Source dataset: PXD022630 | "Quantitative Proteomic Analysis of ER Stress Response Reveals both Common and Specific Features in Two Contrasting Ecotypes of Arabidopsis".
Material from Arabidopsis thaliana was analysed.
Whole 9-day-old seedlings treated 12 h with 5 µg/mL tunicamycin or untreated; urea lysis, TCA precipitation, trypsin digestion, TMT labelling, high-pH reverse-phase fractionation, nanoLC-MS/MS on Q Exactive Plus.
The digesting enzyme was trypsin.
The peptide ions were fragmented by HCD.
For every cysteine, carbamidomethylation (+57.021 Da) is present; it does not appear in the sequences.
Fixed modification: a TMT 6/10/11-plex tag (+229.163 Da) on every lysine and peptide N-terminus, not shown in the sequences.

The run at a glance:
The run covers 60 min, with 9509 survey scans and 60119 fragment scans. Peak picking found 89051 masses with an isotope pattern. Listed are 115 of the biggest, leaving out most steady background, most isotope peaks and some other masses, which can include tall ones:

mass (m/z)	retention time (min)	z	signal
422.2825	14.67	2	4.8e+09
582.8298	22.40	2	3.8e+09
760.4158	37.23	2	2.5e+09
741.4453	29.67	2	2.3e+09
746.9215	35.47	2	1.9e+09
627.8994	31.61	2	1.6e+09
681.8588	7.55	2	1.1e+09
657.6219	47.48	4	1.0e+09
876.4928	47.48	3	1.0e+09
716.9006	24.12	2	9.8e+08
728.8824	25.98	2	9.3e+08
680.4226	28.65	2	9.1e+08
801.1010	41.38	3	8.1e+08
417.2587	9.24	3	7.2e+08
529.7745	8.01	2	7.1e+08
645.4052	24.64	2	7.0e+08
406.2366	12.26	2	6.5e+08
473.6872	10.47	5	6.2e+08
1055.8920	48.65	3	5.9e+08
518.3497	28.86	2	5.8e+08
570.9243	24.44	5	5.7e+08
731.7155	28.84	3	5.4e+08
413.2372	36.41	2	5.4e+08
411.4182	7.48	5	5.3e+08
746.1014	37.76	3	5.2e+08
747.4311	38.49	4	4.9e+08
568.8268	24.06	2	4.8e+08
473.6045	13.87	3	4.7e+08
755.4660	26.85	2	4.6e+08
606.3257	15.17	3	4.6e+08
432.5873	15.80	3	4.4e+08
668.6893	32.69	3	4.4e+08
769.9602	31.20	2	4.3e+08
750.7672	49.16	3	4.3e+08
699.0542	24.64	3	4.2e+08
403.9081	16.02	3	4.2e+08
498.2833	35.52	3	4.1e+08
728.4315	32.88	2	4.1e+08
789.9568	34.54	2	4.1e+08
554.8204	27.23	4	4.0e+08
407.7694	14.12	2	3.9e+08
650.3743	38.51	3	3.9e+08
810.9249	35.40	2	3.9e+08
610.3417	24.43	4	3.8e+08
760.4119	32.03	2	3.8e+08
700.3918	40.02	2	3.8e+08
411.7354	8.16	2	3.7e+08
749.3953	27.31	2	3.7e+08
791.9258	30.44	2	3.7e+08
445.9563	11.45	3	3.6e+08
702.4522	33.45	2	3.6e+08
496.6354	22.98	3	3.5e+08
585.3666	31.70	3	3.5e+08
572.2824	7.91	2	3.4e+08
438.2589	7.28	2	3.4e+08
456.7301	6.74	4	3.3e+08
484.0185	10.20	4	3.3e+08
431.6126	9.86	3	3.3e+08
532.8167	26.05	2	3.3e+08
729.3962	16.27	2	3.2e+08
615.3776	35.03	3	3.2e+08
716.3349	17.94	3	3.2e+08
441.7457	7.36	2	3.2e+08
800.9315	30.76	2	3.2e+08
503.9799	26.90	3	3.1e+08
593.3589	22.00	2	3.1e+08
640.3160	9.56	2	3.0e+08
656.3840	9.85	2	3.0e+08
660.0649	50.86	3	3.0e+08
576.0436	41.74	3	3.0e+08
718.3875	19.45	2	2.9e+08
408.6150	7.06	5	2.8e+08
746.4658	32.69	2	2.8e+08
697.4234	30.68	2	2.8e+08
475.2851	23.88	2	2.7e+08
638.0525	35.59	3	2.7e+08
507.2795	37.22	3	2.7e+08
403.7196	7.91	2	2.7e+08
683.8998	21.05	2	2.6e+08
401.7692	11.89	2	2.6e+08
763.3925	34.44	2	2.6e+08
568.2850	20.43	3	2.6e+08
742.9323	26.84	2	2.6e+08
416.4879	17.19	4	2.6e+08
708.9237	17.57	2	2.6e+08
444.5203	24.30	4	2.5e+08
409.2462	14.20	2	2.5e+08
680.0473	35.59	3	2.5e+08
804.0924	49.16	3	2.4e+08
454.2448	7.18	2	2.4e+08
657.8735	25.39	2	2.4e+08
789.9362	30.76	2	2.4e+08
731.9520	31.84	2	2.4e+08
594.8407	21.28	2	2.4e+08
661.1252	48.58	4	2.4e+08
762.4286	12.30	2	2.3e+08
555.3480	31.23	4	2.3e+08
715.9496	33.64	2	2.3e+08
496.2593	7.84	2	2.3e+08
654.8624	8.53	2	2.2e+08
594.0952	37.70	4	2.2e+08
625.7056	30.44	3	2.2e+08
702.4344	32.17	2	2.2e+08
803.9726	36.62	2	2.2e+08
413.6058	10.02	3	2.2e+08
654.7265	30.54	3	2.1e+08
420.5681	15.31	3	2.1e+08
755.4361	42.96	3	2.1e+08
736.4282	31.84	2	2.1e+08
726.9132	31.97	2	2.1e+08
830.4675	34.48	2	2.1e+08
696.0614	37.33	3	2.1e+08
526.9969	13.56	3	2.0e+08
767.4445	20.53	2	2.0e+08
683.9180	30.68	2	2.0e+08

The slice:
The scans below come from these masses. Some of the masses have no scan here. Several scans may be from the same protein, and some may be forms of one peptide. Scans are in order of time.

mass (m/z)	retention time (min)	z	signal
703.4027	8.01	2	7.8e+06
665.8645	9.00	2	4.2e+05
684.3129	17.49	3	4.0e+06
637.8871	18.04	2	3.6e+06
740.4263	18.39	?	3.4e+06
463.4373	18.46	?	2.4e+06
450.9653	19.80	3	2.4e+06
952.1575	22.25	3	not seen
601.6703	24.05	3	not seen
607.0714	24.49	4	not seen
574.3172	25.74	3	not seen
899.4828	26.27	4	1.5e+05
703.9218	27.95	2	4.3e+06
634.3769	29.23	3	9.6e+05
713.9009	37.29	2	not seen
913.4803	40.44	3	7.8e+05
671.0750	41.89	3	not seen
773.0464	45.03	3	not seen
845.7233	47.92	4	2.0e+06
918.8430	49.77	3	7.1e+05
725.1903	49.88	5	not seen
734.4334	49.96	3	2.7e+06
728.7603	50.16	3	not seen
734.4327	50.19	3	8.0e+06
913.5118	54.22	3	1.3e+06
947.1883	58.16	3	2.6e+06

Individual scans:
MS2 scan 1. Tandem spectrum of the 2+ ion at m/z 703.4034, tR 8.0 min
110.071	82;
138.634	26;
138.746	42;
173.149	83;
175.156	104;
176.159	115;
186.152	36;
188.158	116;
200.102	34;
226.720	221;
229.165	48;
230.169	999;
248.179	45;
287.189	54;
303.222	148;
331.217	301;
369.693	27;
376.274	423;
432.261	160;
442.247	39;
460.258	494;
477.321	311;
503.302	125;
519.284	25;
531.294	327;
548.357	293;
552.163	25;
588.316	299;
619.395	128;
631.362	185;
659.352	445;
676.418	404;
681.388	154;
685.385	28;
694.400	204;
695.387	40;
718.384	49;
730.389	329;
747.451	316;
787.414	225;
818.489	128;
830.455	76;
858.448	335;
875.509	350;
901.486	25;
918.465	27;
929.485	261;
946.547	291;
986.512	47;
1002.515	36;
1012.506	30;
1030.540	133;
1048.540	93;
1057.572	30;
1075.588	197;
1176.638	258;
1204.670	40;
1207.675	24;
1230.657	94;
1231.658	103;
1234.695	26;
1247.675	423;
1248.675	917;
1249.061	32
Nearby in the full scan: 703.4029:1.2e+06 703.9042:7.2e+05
Peak identities: 230.169 -> tag ion, 460.258 -> b2, 659.352 -> b5, 376.274 -> y1, 676.418 -> y5, 875.509 -> y8, 858.448 -> b8, 730.389 -> b6, 531.294 -> b3, 747.451 -> y6, 477.321 -> y2, 331.217 -> b1, 588.316 -> b4, 548.357 -> y3, 946.547 -> y9, 929.485 -> b9, 787.414 -> b7, 694.400 -> prec-H2O 2+, 1075.588 -> y10, 631.362 -> a5, 432.261 -> a2, 303.222 -> a1, 1030.540 -> b10, 818.489 -> y7, 619.395 -> y4, 503.302 -> a3, 830.455 -> a8, 442.247 -> b2-H2O, 200.102 -> AGA internal, 1057.572 -> y10-H2O, 901.486 -> a9
Rank 1: TEAGAAGAATK
Assignment confidence: 99%
Protein: Serine--tRNA ligase, chloroplastic/mitochondrial (OVA7, Q8RWT8)

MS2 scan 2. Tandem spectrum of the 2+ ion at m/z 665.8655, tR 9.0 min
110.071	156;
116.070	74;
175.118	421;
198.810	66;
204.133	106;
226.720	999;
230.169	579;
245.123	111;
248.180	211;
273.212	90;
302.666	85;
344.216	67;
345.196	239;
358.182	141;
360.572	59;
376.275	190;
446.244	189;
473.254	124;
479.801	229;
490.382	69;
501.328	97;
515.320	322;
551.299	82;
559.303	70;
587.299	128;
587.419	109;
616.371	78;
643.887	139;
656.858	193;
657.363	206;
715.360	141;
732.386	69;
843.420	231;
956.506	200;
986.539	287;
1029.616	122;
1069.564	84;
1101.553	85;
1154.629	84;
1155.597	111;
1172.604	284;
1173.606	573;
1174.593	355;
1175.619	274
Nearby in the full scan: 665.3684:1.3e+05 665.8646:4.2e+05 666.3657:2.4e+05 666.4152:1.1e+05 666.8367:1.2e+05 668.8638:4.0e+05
Peak identities: 230.169 -> tag ion, 175.118 -> y1, 986.539 -> y8, 345.196 -> b1, 843.420 -> b5, 657.363 -> prec-NH3 2+, 956.506 -> b6, 656.858 -> prec-H2O 2+, 715.360 -> b4, 587.299 -> b3, 473.254 -> b2, 245.123 -> y2-NH3, 1069.564 -> b7, 616.371 -> y5, 559.303 -> a3
Rank 1: DQNQQLLSR
Assignment confidence: 99%
Protein: Serine/threonine-protein kinase MPS1 (MPS1, Q84VX4)

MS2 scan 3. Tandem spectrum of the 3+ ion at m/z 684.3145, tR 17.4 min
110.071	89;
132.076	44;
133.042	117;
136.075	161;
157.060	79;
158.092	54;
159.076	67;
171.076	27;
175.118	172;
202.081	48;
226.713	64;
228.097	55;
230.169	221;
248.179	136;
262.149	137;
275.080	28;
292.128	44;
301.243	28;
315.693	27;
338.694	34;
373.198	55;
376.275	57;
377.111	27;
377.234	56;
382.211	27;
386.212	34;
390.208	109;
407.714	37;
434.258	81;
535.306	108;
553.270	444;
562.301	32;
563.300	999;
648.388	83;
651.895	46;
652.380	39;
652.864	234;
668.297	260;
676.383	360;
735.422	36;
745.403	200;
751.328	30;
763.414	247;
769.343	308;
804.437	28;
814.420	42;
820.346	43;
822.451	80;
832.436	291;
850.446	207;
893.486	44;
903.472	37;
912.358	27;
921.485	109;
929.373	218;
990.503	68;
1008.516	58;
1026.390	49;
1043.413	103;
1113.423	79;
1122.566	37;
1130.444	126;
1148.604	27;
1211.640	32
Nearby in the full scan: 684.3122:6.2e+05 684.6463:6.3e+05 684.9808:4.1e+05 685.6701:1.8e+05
Peak identities: 563.300 -> b3, 553.270 -> y4, 676.383 -> b4, 769.343 -> y6, 832.436 -> b6-H2O, 668.297 -> y5, 763.414 -> b5, 230.169 -> tag ion, 929.373 -> y7, 850.446 -> b6, 745.403 -> b5-H2O, 175.118 -> y1, 136.075 -> immonium Y, 262.149 -> y2, 1130.444 -> y9, 133.042 -> immonium C(cam), 390.208 -> y3, 921.485 -> b7, 535.306 -> a3, 1043.413 -> y8, 648.388 -> a4, 434.258 -> b2, 822.451 -> a6, 1113.423 -> y9-NH3, 990.503 -> b8-H2O, 159.076 -> SA internal, 1008.516 -> b8, 377.234 -> b1, 158.092 -> y1-NH3, 1026.390 -> y8-NH3, 202.081 -> SN internal, 893.486 -> a7, 292.128 -> YQ internal, 903.472 -> b7-H2O, 1122.566 -> b9, 735.422 -> a5, 751.328 -> y6-H2O, 275.080 -> NC internal, 377.111 -> CTD internal
Rank 1: FGEISSASNCTDYQSR
Assignment confidence: 99%
Protein: Serine--tRNA ligase, chloroplastic/mitochondrial (OVA7, Q8RWT8)

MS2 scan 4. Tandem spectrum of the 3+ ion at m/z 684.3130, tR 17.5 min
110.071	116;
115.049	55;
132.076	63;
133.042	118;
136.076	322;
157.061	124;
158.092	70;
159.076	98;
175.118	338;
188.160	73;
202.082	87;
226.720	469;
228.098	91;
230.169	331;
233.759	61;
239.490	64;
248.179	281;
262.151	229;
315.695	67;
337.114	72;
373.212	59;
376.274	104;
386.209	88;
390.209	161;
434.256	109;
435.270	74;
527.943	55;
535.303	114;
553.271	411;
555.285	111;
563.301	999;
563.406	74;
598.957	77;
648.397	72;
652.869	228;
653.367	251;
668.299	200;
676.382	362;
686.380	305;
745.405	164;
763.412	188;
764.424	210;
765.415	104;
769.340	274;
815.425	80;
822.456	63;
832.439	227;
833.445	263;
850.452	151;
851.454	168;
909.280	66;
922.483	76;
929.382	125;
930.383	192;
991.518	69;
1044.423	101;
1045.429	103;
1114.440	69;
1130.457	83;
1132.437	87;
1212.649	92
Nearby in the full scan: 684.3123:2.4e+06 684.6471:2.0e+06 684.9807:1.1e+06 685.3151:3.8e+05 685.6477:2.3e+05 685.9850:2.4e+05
Same precursor as scan 3 and at about the same time. Recurring here: scan 3's y1, y2, y3, y4, y5, y6, y7 and y9.
Peak identities: 563.301 -> b3, 553.271 -> y4, 676.382 -> b4, 175.118 -> y1, 230.169 -> tag ion, 136.076 -> immonium Y, 769.340 -> y6, 262.151 -> y2, 832.439 -> b6-H2O, 668.299 -> y5, 763.412 -> b5, 745.405 -> b5-H2O, 390.209 -> y3, 850.452 -> b6, 929.382 -> y7, 133.042 -> immonium C(cam), 535.303 -> a3, 434.256 -> b2, 159.076 -> SA internal, 202.082 -> SN internal, 1130.457 -> y9, 648.397 -> a4, 158.092 -> y1-NH3, 822.456 -> a6
Rank 1: FGEISSASNCTDYQSR
Assignment confidence: 99%
Protein: Serine--tRNA ligase, chloroplastic/mitochondrial (OVA7, Q8RWT8)

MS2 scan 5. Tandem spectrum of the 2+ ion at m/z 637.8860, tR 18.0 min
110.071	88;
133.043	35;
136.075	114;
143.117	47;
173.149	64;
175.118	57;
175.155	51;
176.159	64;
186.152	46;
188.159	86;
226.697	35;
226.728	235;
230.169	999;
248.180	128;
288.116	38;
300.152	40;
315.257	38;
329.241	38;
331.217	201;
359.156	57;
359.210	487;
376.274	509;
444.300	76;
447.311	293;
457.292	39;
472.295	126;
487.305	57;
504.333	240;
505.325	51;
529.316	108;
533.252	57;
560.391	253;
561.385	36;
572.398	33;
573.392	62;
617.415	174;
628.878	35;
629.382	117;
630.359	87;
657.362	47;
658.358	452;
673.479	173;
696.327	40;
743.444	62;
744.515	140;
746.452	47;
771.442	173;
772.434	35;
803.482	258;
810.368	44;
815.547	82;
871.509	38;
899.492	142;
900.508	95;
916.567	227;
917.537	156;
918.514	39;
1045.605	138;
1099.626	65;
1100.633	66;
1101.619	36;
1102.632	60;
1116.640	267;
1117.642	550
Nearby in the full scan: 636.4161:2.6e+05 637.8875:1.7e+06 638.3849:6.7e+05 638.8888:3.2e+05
Peak identities: 230.169 -> tag ion, 376.274 -> y1, 359.210 -> b1, 658.358 -> b4, 803.482 -> y5, 504.333 -> y2, 916.567 -> y6, 331.217 -> a1, 617.415 -> y3, 771.442 -> b5, 899.492 -> b6, 472.295 -> b2, 529.316 -> b3, 900.508 -> b6 iso1, 630.359 -> a4, 444.300 -> a2, 743.444 -> a5, 487.305 -> y2-NH3, 746.452 -> y4, 300.152 -> LGE internal, 871.509 -> a6, 628.878 -> prec-H2O 2+, 772.434 -> b5 iso1
Rank 1: ELGEIQK
Assignment confidence: 95%
Protein: Transmembrane protein (At5g65250, A0A654GEA5)

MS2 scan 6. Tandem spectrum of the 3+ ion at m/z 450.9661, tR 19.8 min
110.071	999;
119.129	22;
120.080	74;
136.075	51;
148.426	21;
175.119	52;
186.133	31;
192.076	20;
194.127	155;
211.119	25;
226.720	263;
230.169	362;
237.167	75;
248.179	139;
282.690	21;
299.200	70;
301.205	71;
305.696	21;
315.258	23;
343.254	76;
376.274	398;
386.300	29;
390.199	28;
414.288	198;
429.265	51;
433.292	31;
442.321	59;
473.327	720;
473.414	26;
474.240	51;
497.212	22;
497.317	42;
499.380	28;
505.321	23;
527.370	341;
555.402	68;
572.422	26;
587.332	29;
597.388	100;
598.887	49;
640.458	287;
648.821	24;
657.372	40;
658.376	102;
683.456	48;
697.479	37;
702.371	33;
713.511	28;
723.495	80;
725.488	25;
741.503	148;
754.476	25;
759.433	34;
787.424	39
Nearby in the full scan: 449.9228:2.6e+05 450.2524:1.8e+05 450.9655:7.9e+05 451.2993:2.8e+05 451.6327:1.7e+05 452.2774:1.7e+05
Peak identities: 110.071 -> immonium H, 473.327 -> y2, 376.274 -> y1, 230.169 -> tag ion, 527.370 -> b3, 640.458 -> b4, 414.288 -> b2, 741.503 -> b5, 723.495 -> b5-H2O, 237.167 -> y2 2+, 301.205 -> b1, 499.380 -> a3, 713.511 -> a5, 305.696 -> y3 2+
Rank 1: ALLLTHPK
Assignment confidence: 99%
Protein: RNA exonuclease 4 (Q9LK97)

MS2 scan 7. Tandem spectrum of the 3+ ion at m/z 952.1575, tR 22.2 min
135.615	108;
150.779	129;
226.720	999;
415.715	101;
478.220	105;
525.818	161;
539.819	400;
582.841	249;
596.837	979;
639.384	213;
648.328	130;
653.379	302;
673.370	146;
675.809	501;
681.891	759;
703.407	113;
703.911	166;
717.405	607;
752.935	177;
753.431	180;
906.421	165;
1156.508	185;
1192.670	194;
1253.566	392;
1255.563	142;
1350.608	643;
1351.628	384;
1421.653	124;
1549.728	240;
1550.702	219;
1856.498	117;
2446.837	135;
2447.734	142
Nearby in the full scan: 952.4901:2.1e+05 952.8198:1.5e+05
Peak identities: 596.837 -> b6 2+, 681.891 -> b8 2+, 1350.608 -> y12, 717.405 -> b9 2+, 675.809 -> y12 2+, 539.819 -> b5 2+, 1253.566 -> y11, 1351.628 -> y12 iso1, 653.379 -> b7 2+, 1549.728 -> y15, 1192.670 -> b6, 1156.508 -> y10, 753.431 -> b10 2+ iso1, 752.935 -> b10 2+, 906.421 -> y8, 673.370 -> b8-NH3 2+, 648.328 -> y6, 1421.653 -> y13, 478.220 -> y4
Rank 1: KFSEQNIGAAPPSYEEAVSESR
Assignment confidence: 99%
Protein: Clathrin interactor EPSIN 3 (EPSIN3, Q93YP4)

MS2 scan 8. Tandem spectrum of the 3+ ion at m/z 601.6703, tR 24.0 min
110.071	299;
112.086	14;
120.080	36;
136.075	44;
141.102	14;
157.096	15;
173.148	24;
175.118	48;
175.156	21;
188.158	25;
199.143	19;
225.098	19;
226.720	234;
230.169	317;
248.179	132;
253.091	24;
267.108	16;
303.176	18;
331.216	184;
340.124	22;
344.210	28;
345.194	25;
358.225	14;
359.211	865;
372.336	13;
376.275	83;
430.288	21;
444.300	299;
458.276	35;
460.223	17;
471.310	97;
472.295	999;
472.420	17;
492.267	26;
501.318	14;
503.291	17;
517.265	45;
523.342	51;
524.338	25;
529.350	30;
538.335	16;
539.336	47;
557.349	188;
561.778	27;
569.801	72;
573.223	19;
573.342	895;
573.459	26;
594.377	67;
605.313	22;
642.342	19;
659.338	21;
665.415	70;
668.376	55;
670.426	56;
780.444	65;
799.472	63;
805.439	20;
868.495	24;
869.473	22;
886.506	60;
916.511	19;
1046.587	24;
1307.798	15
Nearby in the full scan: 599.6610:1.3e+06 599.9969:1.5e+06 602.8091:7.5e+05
Peak identities: 230.169 -> tag ion, 110.071 -> immonium H, 557.349 -> b3, 376.275 -> y1, 569.801 -> b8 2+, 665.415 -> y4, 594.377 -> y3, 780.444 -> y5, 799.472 -> b5, 886.506 -> b6, 670.426 -> b4, 523.342 -> y2, 539.336 -> b3-H2O, 120.080 -> immonium F, 458.276 -> b2, 529.350 -> a3, 345.194 -> b1, 524.338 -> y2 iso1, 868.495 -> b6-H2O, 605.313 -> b9 2+, 340.124 -> SHD internal, 430.288 -> a2, 503.291 -> b7-H2O 2+
Rank 1: DLVIESHDAAFK
Assignment confidence: 99%
Protein: Allene oxide synthase, chloroplastic (CYP74A, Q96242)

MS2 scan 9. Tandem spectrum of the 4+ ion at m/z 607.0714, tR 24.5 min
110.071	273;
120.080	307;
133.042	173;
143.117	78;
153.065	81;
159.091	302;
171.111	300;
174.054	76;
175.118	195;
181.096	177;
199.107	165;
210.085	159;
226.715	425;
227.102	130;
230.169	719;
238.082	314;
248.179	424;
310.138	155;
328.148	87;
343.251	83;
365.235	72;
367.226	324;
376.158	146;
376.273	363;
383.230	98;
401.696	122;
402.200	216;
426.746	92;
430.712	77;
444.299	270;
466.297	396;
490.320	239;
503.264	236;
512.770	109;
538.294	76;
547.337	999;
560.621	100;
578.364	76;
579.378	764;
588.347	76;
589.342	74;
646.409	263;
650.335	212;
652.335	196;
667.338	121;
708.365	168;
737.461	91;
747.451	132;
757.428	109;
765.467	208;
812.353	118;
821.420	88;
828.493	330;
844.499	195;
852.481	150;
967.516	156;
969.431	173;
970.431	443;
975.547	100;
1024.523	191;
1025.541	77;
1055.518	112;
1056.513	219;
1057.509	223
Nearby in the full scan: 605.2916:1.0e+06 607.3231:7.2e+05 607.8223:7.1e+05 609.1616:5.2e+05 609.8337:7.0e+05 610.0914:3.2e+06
Peak identities: 547.337 -> y3, 579.378 -> b3, 230.169 -> tag ion, 466.297 -> b2, 376.273 -> y1, 367.226 -> b1, 159.091 -> immonium W, 171.111 -> TP-CO internal, 110.071 -> immonium H, 646.409 -> y4, 490.320 -> y2, 765.467 -> b4, 844.499 -> y6, 1024.523 -> b7, 181.096 -> TP-H2O internal, 199.107 -> TP internal, 967.516 -> b6, 310.138 -> PET-H2O internal, 852.481 -> b5, 747.451 -> y5, 227.102 -> PE internal, 667.338 -> b10-H2O 2+, 512.770 -> b7 2+, 383.230 -> b4 2+, 426.746 -> b5 2+, 737.461 -> a4, 328.148 -> PET internal, 1025.541 -> b7 iso1, 365.235 -> y5-H2O 2+
Rank 1: HVLWSN(deam)GPETETPTVGNK
Assignment confidence: 98%
Protein: Allene oxide synthase, chloroplastic (CYP74A, Q96242)

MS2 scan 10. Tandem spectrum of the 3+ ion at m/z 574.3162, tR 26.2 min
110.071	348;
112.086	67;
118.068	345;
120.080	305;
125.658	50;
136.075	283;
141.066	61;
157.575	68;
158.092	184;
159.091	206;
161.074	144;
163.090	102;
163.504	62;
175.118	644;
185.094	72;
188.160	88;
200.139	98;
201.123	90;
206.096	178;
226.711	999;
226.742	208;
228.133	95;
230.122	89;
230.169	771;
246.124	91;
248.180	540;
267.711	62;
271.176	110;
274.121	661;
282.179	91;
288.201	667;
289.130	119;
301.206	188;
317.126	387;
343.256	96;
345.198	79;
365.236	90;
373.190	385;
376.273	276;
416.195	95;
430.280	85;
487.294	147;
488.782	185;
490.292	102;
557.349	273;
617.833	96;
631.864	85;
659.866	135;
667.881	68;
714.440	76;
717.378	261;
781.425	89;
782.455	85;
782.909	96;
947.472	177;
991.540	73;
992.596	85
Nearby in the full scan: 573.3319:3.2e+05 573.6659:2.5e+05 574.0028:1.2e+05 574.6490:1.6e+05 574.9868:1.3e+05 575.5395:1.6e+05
Peak identities: -
Rank 1: unknown

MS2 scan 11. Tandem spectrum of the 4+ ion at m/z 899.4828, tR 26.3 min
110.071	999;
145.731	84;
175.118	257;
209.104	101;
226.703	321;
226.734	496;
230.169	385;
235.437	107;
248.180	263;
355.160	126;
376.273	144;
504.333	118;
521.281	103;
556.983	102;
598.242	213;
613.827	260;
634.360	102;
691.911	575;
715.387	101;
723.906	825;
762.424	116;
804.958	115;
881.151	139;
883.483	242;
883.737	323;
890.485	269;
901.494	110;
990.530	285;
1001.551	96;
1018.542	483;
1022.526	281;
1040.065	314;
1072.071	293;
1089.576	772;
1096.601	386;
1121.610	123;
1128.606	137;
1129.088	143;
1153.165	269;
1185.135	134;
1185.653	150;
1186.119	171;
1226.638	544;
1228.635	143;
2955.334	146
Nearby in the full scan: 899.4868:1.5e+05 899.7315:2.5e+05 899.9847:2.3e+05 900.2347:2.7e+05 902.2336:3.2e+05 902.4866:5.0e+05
Peak identities: 110.071 -> immonium H, 723.906 -> b9 2+, 1226.638 -> y10, 1018.542 -> y8, 230.169 -> tag ion, 883.737 -> prec-CH4SO 4+ iso1, 1072.071 -> b15 2+, 1022.526 -> b14 2+, 890.485 -> y7, 613.827 -> y10 2+, 175.118 -> y1, 883.483 -> prec-CH4SO 4+, 598.242 -> PEQEN internal, 1185.653 -> b17 2+ iso1, 1128.606 -> b16 2+, 1185.135 -> b17 2+, 355.160 -> PEQ internal, 762.424 -> y6, 521.281 -> y4, 634.360 -> y5, 209.104 -> HA internal, 715.387 -> b9-NH3 2+
Rank 1: ANQGTM(ox)LQKPEQENVLLHAQQQIAFQR
Assignment confidence: 90%
Protein: Splicing factor U2af large subunit A (U2AF65A, O23212)

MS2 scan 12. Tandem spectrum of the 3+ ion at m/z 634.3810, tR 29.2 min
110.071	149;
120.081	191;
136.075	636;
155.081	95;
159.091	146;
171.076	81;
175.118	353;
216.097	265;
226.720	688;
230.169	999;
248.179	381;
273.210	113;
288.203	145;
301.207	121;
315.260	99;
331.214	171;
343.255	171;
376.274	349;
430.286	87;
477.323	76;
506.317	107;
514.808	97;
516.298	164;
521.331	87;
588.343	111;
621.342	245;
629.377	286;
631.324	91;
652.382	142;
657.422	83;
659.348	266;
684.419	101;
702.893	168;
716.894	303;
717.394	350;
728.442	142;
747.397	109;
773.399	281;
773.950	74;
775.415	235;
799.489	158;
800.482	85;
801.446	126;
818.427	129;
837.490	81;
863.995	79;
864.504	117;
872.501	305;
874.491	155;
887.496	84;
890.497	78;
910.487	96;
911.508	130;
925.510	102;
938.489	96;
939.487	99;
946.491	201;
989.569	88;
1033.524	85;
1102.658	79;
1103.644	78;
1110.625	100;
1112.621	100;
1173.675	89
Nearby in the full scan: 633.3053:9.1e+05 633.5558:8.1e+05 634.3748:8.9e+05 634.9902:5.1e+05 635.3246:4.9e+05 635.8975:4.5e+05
Peak identities: 230.169 -> tag ion, 175.118 -> y1, 872.501 -> y5-H2O, 629.377 -> b4, 331.214 -> y3 2+, 516.298 -> b3, 799.489 -> b6, 728.442 -> b5, 301.207 -> b1, 864.504 -> b12 2+ iso1, 273.210 -> a1, 684.419 -> y10-H2O 2+, 1173.675 -> y8, 989.569 -> y6, 800.482 -> b6 iso1, 1102.658 -> y7, 863.995 -> b12 2+, 1103.644 -> y7 iso1, 890.497 -> y5
Rank 1: AQSLVALVNDKER
Assignment confidence: 90%
Protein: Clathrin interactor EPSIN 3 (EPSIN3, Q93YP4)

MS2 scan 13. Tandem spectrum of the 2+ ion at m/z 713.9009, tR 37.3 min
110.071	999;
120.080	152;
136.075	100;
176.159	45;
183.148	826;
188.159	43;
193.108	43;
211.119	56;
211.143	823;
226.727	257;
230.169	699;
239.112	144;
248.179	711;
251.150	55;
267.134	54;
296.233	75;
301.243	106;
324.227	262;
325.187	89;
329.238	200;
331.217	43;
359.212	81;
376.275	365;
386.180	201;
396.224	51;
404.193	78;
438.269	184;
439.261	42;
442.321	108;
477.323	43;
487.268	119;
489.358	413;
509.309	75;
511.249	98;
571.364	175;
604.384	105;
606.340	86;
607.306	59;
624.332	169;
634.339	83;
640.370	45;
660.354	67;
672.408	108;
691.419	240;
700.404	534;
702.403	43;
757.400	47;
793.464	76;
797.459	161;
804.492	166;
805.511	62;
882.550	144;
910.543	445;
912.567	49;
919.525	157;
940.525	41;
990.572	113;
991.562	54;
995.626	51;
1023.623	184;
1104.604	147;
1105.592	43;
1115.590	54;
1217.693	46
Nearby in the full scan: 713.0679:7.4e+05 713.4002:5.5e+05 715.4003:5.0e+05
Peak identities: 110.071 -> immonium H, 230.169 -> tag ion, 700.404 -> b4, 910.543 -> b6, 324.227 -> PLI internal, 386.180 -> y3-H2O, 329.238 -> b1, 1023.623 -> b7, 571.364 -> b3, 797.459 -> b5, 120.080 -> immonium F, 882.550 -> a6, 442.321 -> b2, 672.408 -> a4, 301.243 -> a1, 404.193 -> y3, 267.134 -> y2, 995.626 -> a7
Rank 1: VIEEPLIHTF
Assignment confidence: 90%
Protein: Allene oxide synthase, chloroplastic (CYP74A, Q96242)

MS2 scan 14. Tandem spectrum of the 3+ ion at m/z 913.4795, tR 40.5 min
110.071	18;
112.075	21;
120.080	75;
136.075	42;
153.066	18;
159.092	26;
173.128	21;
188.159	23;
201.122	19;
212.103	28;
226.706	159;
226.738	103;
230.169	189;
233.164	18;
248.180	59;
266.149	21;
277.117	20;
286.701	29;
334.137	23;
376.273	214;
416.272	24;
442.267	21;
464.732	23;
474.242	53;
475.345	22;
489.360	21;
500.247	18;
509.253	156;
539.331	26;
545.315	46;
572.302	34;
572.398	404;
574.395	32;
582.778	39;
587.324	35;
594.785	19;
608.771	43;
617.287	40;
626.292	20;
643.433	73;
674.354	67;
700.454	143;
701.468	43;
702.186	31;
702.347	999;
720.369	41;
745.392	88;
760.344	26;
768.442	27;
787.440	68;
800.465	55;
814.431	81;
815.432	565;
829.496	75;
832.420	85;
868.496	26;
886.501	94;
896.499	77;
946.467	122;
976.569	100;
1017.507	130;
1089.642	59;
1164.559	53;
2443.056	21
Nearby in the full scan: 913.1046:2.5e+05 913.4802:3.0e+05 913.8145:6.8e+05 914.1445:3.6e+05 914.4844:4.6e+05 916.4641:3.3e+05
Peak identities: 572.398 -> y3, 376.273 -> y1, 230.169 -> tag ion, 700.454 -> y5, 1017.507 -> b8, 946.467 -> b7, 976.569 -> y7, 745.392 -> b5, 832.420 -> b6, 120.080 -> immonium F, 829.496 -> y6, 643.433 -> y4, 674.354 -> b4, 1089.642 -> y8, 545.315 -> b3, 701.468 -> y5 iso1, 286.701 -> y3 2+, 416.272 -> b2, 334.137 -> FEG internal, 475.345 -> y2
Rank 1: SVEEASNAM(ox)SLDGIIFEGAPVK
Assignment confidence: 99%
Protein: Splicing factor U2af large subunit A (U2AF65A, O23212)

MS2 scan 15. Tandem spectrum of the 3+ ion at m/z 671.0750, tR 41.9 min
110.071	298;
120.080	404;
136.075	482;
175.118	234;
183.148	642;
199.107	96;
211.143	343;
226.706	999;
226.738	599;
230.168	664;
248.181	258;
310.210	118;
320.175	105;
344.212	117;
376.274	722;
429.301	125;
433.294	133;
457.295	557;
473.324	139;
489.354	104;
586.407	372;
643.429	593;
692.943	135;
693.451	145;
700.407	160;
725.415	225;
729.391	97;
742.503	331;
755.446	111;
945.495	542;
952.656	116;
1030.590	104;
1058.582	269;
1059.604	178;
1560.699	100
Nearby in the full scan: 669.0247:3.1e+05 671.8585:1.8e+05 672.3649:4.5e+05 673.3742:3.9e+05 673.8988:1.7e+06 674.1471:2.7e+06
Peak identities: 376.274 -> y1, 230.168 -> tag ion, 183.148 -> IP-CO internal, 643.429 -> y4, 457.295 -> b2, 945.495 -> b7, 136.075 -> immonium Y, 586.407 -> y3, 211.143 -> IP internal, 742.503 -> y5, 1058.582 -> b8, 725.415 -> b5, 1059.604 -> b8 iso1, 700.407 -> y11 2+, 429.301 -> a2, 310.210 -> PIV internal, 344.212 -> b1, 952.656 -> y7, 1030.590 -> a8, 489.354 -> y2
Rank 1: NIPGNYGLPIVGPIK picked at isotope +1
Assignment confidence: 99%
Protein: Allene oxide synthase, chloroplastic (CYP74A, Q96242)

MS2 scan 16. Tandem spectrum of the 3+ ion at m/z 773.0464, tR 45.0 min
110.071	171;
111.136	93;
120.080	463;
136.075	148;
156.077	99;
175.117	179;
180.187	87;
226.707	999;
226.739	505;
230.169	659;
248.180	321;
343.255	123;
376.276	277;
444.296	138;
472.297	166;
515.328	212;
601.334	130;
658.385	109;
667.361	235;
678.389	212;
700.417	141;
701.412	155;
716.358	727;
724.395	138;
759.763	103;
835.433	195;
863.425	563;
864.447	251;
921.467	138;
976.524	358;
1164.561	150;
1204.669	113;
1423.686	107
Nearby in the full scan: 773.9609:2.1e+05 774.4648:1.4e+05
Peak identities: 716.358 -> b4, 230.169 -> tag ion, 863.425 -> b5, 120.080 -> immonium F, 976.524 -> b6, 515.328 -> y5, 678.389 -> y6, 835.433 -> a5, 175.117 -> y1, 472.297 -> b2, 136.075 -> immonium Y, 921.467 -> y8-CH4SO, 444.296 -> y4, 601.334 -> b3
Rank 1: ELEDFLINECM(ox)YAGIVR
Assignment confidence: 98%
Protein: COP9 signalosome complex subunit 7 (CSN7, Q94JU3)

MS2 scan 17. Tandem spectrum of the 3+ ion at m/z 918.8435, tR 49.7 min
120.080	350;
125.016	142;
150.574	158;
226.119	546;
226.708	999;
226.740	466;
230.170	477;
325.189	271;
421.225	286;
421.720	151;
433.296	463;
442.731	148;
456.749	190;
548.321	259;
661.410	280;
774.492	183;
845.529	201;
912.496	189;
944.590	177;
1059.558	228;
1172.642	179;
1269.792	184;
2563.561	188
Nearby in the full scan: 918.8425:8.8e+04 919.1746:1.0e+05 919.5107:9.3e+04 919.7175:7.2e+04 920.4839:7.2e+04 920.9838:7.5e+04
Peak identities: 226.119 -> PGA internal, 230.170 -> tag ion, 433.296 -> y2, 120.080 -> immonium F, 661.410 -> y4, 325.189 -> PQV internal, 548.321 -> y3, 1059.558 -> b8, 845.529 -> y6, 912.496 -> b7, 774.492 -> y5, 1172.642 -> b9, 944.590 -> y7
Rank 1: VNM(ox)PPGAFIAENPQVVALLDGK
Assignment confidence: 90%
Protein: Allene oxide synthase, chloroplastic (CYP74A, Q96242)

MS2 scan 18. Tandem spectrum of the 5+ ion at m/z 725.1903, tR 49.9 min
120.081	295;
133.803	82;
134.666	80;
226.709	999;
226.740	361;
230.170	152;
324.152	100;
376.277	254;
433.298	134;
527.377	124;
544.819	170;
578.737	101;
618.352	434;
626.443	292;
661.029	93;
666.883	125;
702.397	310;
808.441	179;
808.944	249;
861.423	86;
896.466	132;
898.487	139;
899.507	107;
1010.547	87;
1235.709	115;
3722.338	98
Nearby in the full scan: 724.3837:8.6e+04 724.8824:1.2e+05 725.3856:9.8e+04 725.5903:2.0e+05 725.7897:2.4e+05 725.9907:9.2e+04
Peak identities: -
Rank 1: no confident match

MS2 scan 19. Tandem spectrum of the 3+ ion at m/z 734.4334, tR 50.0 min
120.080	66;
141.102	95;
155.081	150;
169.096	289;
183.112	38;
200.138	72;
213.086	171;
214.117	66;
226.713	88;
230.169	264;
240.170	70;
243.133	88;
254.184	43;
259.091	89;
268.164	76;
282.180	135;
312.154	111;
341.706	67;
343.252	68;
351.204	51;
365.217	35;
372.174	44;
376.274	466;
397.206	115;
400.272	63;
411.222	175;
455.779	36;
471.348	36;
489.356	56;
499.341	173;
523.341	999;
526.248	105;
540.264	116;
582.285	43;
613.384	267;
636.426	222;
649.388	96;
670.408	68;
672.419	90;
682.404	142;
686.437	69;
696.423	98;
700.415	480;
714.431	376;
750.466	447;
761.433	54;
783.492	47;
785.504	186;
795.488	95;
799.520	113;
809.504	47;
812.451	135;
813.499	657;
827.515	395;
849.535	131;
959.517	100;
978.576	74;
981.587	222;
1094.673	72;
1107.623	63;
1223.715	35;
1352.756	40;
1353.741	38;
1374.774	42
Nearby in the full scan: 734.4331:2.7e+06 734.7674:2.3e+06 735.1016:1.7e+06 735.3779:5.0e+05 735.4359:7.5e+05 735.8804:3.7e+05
Peak identities: 523.341 -> y2, 813.499 -> b6, 700.415 -> b5, 376.274 -> y1, 750.466 -> y4, 169.096 -> PA internal, 613.384 -> b4, 230.169 -> tag ion, 636.426 -> y3, 981.587 -> b8, 785.504 -> a6, 411.222 -> PAIE internal, 499.341 -> b3, 682.404 -> b5-H2O, 282.180 -> IPA internal, 849.535 -> y5, 540.264 -> PAIEE internal, 141.102 -> PA-CO internal, 795.488 -> b6-H2O, 672.419 -> a5, 259.091 -> EE internal, 243.133 -> IE internal, 978.576 -> y6, 1094.673 -> b9, 343.252 -> b1, 214.117 -> VN internal, 120.080 -> immonium F, 1107.623 -> y7, 400.272 -> b2, 372.174 -> IEE internal, 1352.756 -> b11, 1353.741 -> b11 iso1, 471.348 -> a3, 1223.715 -> b10
Rank 1: IGVNSIPAIEEVNIFK
Assignment confidence: 99%
Protein: Basic transcription factor 3 (BTF3, Q9SMW7)

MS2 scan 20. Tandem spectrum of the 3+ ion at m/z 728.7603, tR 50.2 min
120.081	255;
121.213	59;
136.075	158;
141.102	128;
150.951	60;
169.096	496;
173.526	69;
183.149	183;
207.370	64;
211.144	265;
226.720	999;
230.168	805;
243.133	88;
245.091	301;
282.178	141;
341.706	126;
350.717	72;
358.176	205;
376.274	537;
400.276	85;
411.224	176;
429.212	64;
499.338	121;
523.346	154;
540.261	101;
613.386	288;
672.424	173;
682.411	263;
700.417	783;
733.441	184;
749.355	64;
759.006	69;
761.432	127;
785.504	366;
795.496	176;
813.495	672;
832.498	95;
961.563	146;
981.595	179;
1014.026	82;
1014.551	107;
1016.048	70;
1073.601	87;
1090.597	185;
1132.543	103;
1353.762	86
Relative to scan 19, this peptide measures about 17.02 Da lighter. Recurring here: that scan's b2, b3, b4, b5, b6, b8, y1 and y2. Shifted by that mass: that scan's y4 to 733.441, y5 to 832.498, y6 to 961.563, y7 to 1090.597.
Peak identities: 230.168 -> tag ion, 700.417 -> b5, 813.495 -> b6, 376.274 -> y1, 169.096 -> PA internal, 785.504 -> a6, 613.386 -> b4, 211.144 -> IP internal, 682.411 -> b5-H2O, 120.081 -> immonium F, 358.176 -> N(-nh3)IF internal, 1090.597 -> y7, 733.441 -> y4, 183.149 -> IP-CO internal, 981.595 -> b8, 795.496 -> b6-H2O, 411.224 -> PAIE internal, 672.424 -> a5, 523.346 -> y2, 961.563 -> y6, 282.178 -> IPA internal, 141.102 -> PA-CO internal, 499.338 -> b3, 540.261 -> PAIEE internal, 832.498 -> y5, 243.133 -> IE internal, 1353.762 -> y10-H2O, 400.276 -> b2
Rank 1: IGVNSIPAIEEVN(-nh3)IFK
Assignment confidence: 75%
Protein: Basic transcription factor 3 (BTF3, Q9SMW7), if the peptide is right

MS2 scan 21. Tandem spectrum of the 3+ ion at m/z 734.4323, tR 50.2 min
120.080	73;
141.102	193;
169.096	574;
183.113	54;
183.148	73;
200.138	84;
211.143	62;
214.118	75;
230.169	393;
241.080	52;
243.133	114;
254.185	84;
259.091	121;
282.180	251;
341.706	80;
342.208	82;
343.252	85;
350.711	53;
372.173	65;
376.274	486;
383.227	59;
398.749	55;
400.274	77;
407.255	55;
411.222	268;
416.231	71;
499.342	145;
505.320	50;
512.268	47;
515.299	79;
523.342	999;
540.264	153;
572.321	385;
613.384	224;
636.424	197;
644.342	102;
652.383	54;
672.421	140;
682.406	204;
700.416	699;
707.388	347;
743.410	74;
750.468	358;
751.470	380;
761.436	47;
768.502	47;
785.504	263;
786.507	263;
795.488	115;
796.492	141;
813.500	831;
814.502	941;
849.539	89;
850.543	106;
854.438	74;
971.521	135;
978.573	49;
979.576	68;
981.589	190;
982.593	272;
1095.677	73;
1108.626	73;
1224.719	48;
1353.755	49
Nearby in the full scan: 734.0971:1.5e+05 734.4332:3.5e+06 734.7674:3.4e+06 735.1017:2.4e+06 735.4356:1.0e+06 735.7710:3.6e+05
The same precursor as scan 19 and at about the same time. Recurring here: scan 19's b6, b8, y1, y2, y3, y4, y5 and y6.
Peak identities: 523.342 -> y2, 813.500 -> b6, 700.416 -> b5, 169.096 -> PA internal, 376.274 -> y1, 230.169 -> tag ion, 750.468 -> y4, 411.222 -> PAIE internal, 785.504 -> a6, 786.507 -> a6 iso1, 282.180 -> IPA internal, 613.384 -> b4, 682.406 -> b5-H2O, 636.424 -> y3, 141.102 -> PA-CO internal, 981.589 -> b8, 540.264 -> PAIEE internal, 499.342 -> b3, 672.421 -> a5, 259.091 -> EE internal, 795.488 -> b6-H2O, 243.133 -> IE internal, 849.539 -> y5, 343.252 -> b1, 400.274 -> b2, 214.118 -> VN internal, 120.080 -> immonium F, 183.148 -> IP-CO internal, 372.173 -> IEE internal, 211.143 -> IP internal, 241.080 -> EE-H2O internal, 978.573 -> y6
Rank 1: IGVNSIPAIEEVNIFK
Assignment confidence: 99%
Protein: Basic transcription factor 3 (BTF3, Q9SMW7)

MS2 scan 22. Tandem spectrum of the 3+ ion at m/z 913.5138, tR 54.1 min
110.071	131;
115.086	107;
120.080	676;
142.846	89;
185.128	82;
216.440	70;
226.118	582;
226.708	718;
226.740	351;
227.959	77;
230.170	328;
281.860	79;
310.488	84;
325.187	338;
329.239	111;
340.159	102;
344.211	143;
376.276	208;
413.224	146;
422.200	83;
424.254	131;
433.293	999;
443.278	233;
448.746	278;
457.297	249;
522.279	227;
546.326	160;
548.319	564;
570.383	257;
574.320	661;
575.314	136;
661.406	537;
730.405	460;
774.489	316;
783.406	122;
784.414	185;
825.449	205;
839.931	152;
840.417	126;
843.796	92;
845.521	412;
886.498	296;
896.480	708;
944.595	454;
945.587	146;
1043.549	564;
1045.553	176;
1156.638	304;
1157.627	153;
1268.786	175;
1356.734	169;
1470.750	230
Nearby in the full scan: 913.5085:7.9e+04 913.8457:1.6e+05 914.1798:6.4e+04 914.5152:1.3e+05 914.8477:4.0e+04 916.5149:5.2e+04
Compared with scan 17, the neutral mass is about 15.99 Da lighter. Recurring here: that scan's y2, y3, y4, y5, y6 and y7. Shifted by that mass: scan 17's b8 to 1043.549, b9 to 1156.638.
Peak identities: 433.293 -> y2, 896.480 -> b7, 120.080 -> immonium F, 574.320 -> b3, 226.118 -> PQ internal, 548.319 -> y3, 1043.549 -> b8, 661.406 -> y4, 944.595 -> y7, 845.521 -> y6, 325.187 -> PQV internal, 230.170 -> tag ion, 774.489 -> y5, 1156.638 -> b9, 443.278 -> b2, 1470.750 -> b12, 376.276 -> y1, 825.449 -> b6, 1268.786 -> y10, 1356.734 -> b11, 546.326 -> a3, 1157.627 -> b9 iso1, 945.587 -> y7 iso1, 575.314 -> b3 iso1, 424.254 -> PQVV internal, 329.239 -> b1, 340.159 -> NPQ internal, 185.128 -> IA internal
Rank 1: VNMPPGAFIAENPQVVALLDGK
Assignment confidence: 99%
Protein: Allene oxide synthase, chloroplastic (CYP74A, Q96242)

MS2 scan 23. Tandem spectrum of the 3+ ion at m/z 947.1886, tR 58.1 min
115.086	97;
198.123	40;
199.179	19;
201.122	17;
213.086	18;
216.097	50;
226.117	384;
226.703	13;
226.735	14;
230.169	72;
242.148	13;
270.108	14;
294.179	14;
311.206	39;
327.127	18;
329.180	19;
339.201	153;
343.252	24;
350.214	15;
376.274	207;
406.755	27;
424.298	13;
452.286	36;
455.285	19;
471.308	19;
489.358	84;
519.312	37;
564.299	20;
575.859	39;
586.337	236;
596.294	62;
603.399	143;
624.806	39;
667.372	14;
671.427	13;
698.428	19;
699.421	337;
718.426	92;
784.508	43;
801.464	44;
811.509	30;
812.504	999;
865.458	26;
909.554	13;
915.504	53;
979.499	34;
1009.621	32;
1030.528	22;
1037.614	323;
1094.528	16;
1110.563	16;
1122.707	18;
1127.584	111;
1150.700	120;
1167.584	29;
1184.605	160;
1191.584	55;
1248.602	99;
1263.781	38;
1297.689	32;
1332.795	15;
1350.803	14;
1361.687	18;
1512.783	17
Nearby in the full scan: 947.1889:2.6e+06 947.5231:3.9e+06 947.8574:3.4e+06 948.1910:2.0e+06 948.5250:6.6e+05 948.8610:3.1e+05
Peak identities: 812.504 -> b5, 226.117 -> PQ internal, 699.421 -> b4, 1037.614 -> b7, 586.337 -> b3, 376.274 -> y1, 1184.605 -> y9-CH4SO, 339.201 -> LPQ internal, 603.399 -> y3, 1150.700 -> b8, 1127.584 -> y8-CH4SO, 1248.602 -> y9, 718.426 -> y4, 489.358 -> y2, 230.169 -> tag ion, 596.294 -> y8 2+, 1191.584 -> y8, 915.504 -> y6-CH4SO, 216.097 -> SQ internal, 801.464 -> y5-CH4SO, 784.508 -> a5, 198.123 -> PQ-CO internal, 624.806 -> y9 2+, 1263.781 -> b9, 452.286 -> ILPQ internal, 979.499 -> y6, 1297.689 -> y10-CH4SO, 1009.621 -> a7, 865.458 -> y5, 343.252 -> b1, 1030.528 -> y7-CH4SO, 564.299 -> y8-CH4SO 2+, 329.180 -> ISQ internal, 471.308 -> b2, 327.127 -> PDN internal, 213.086 -> PD internal, 1122.707 -> a8, 1361.687 -> y10, 1512.783 -> y12-CH4SO, 201.122 -> IS internal, 1094.528 -> y7, 1332.795 -> b10-H2O, 270.108 -> GPD internal, 1350.803 -> b10, 667.372 -> PQIISQ internal, 242.148 -> QI internal, 671.427 -> a4, 909.554 -> b6
Rank 1: LQDILPQIISQLGPDNM(ox)DNLK
Assignment confidence: 99%
Protein: Basic transcription factor 3 (BTF3, Q9SMW7)

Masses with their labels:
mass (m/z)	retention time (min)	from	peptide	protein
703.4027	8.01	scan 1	TEAGAAGAATK	OVA7
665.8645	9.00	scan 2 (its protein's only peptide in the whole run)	DQNQQLLSR	MPS1 (rests on one peptide)
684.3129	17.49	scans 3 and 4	FGEISSASNCTDYQSR	OVA7
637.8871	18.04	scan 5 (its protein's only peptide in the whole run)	ELGEIQK	Transmembrane protein (A0A654GEA5) (rests on one peptide)
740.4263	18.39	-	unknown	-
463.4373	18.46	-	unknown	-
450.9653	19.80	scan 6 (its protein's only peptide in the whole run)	ALLLTHPK	RNA exonuclease 4 (Q9LK97) (rests on one peptide)
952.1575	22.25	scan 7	KFSEQNIGAAPPSYEEAVSESR	EPSIN3
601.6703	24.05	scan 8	DLVIESHDAAFK	CYP74A
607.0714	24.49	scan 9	HVLWSN(deam)GPETETPTVGNK	CYP74A
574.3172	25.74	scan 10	unknown	-
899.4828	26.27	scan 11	ANQGTM(ox)LQKPEQENVLLHAQQQIAFQR	U2AF65A
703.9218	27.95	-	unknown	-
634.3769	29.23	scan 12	AQSLVALVNDKER	EPSIN3
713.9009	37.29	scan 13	VIEEPLIHTF	CYP74A
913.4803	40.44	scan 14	SVEEASNAM(ox)SLDGIIFEGAPVK	U2AF65A
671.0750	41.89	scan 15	NIPGNYGLPIVGPIK picked at isotope +1	CYP74A
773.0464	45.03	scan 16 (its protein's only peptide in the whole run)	ELEDFLINECM(ox)YAGIVR	CSN7 (rests on one peptide)
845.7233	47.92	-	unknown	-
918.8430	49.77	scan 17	VNM(ox)PPGAFIAENPQVVALLDGK	CYP74A
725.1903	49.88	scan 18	unknown	-
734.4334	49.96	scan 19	IGVNSIPAIEEVNIFK	BTF3
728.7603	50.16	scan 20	IGVNSIPAIEEVN(-nh3)IFK (uncertain)	BTF3, if the peptide is right
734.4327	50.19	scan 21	IGVNSIPAIEEVNIFK	BTF3
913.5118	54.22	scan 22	VNMPPGAFIAENPQVVALLDGK	CYP74A
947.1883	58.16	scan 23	LQDILPQIISQLGPDNM(ox)DNLK	BTF3

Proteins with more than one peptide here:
- Scans 1, 3 and 4: 2 peptides of Serine--tRNA ligase, chloroplastic/mitochondrial (OVA7, Q8RWT8). These scans cover residues 337-347 and 421-436 of its 514 residues.
- Scans 7 and 12: 2 peptides of Clathrin interactor EPSIN 3 (EPSIN3, Q93YP4). These scans cover residues 133-145 and 283-304 of its 1024 residues.
- Scans 8, 9, 13, 15, 17 and 22: 5 peptides of Allene oxide synthase, chloroplastic (CYP74A, Q96242). These scans cover residues 56-70, 99-120, 262-271, 398-409 and 452-469 of its 518 residues.
- Scans 11 and 14: 2 peptides of Splicing factor U2af large subunit A (U2AF65A, O23212). These scans cover residues 295-316 and 435-461 of its 573 residues.
- Scans 19, 21 and 23: 2 peptides of Basic transcription factor 3 (BTF3, Q9SMW7). These scans cover residues 46-61 and 93-113 of its 165 residues. Scan 20 may belong here too.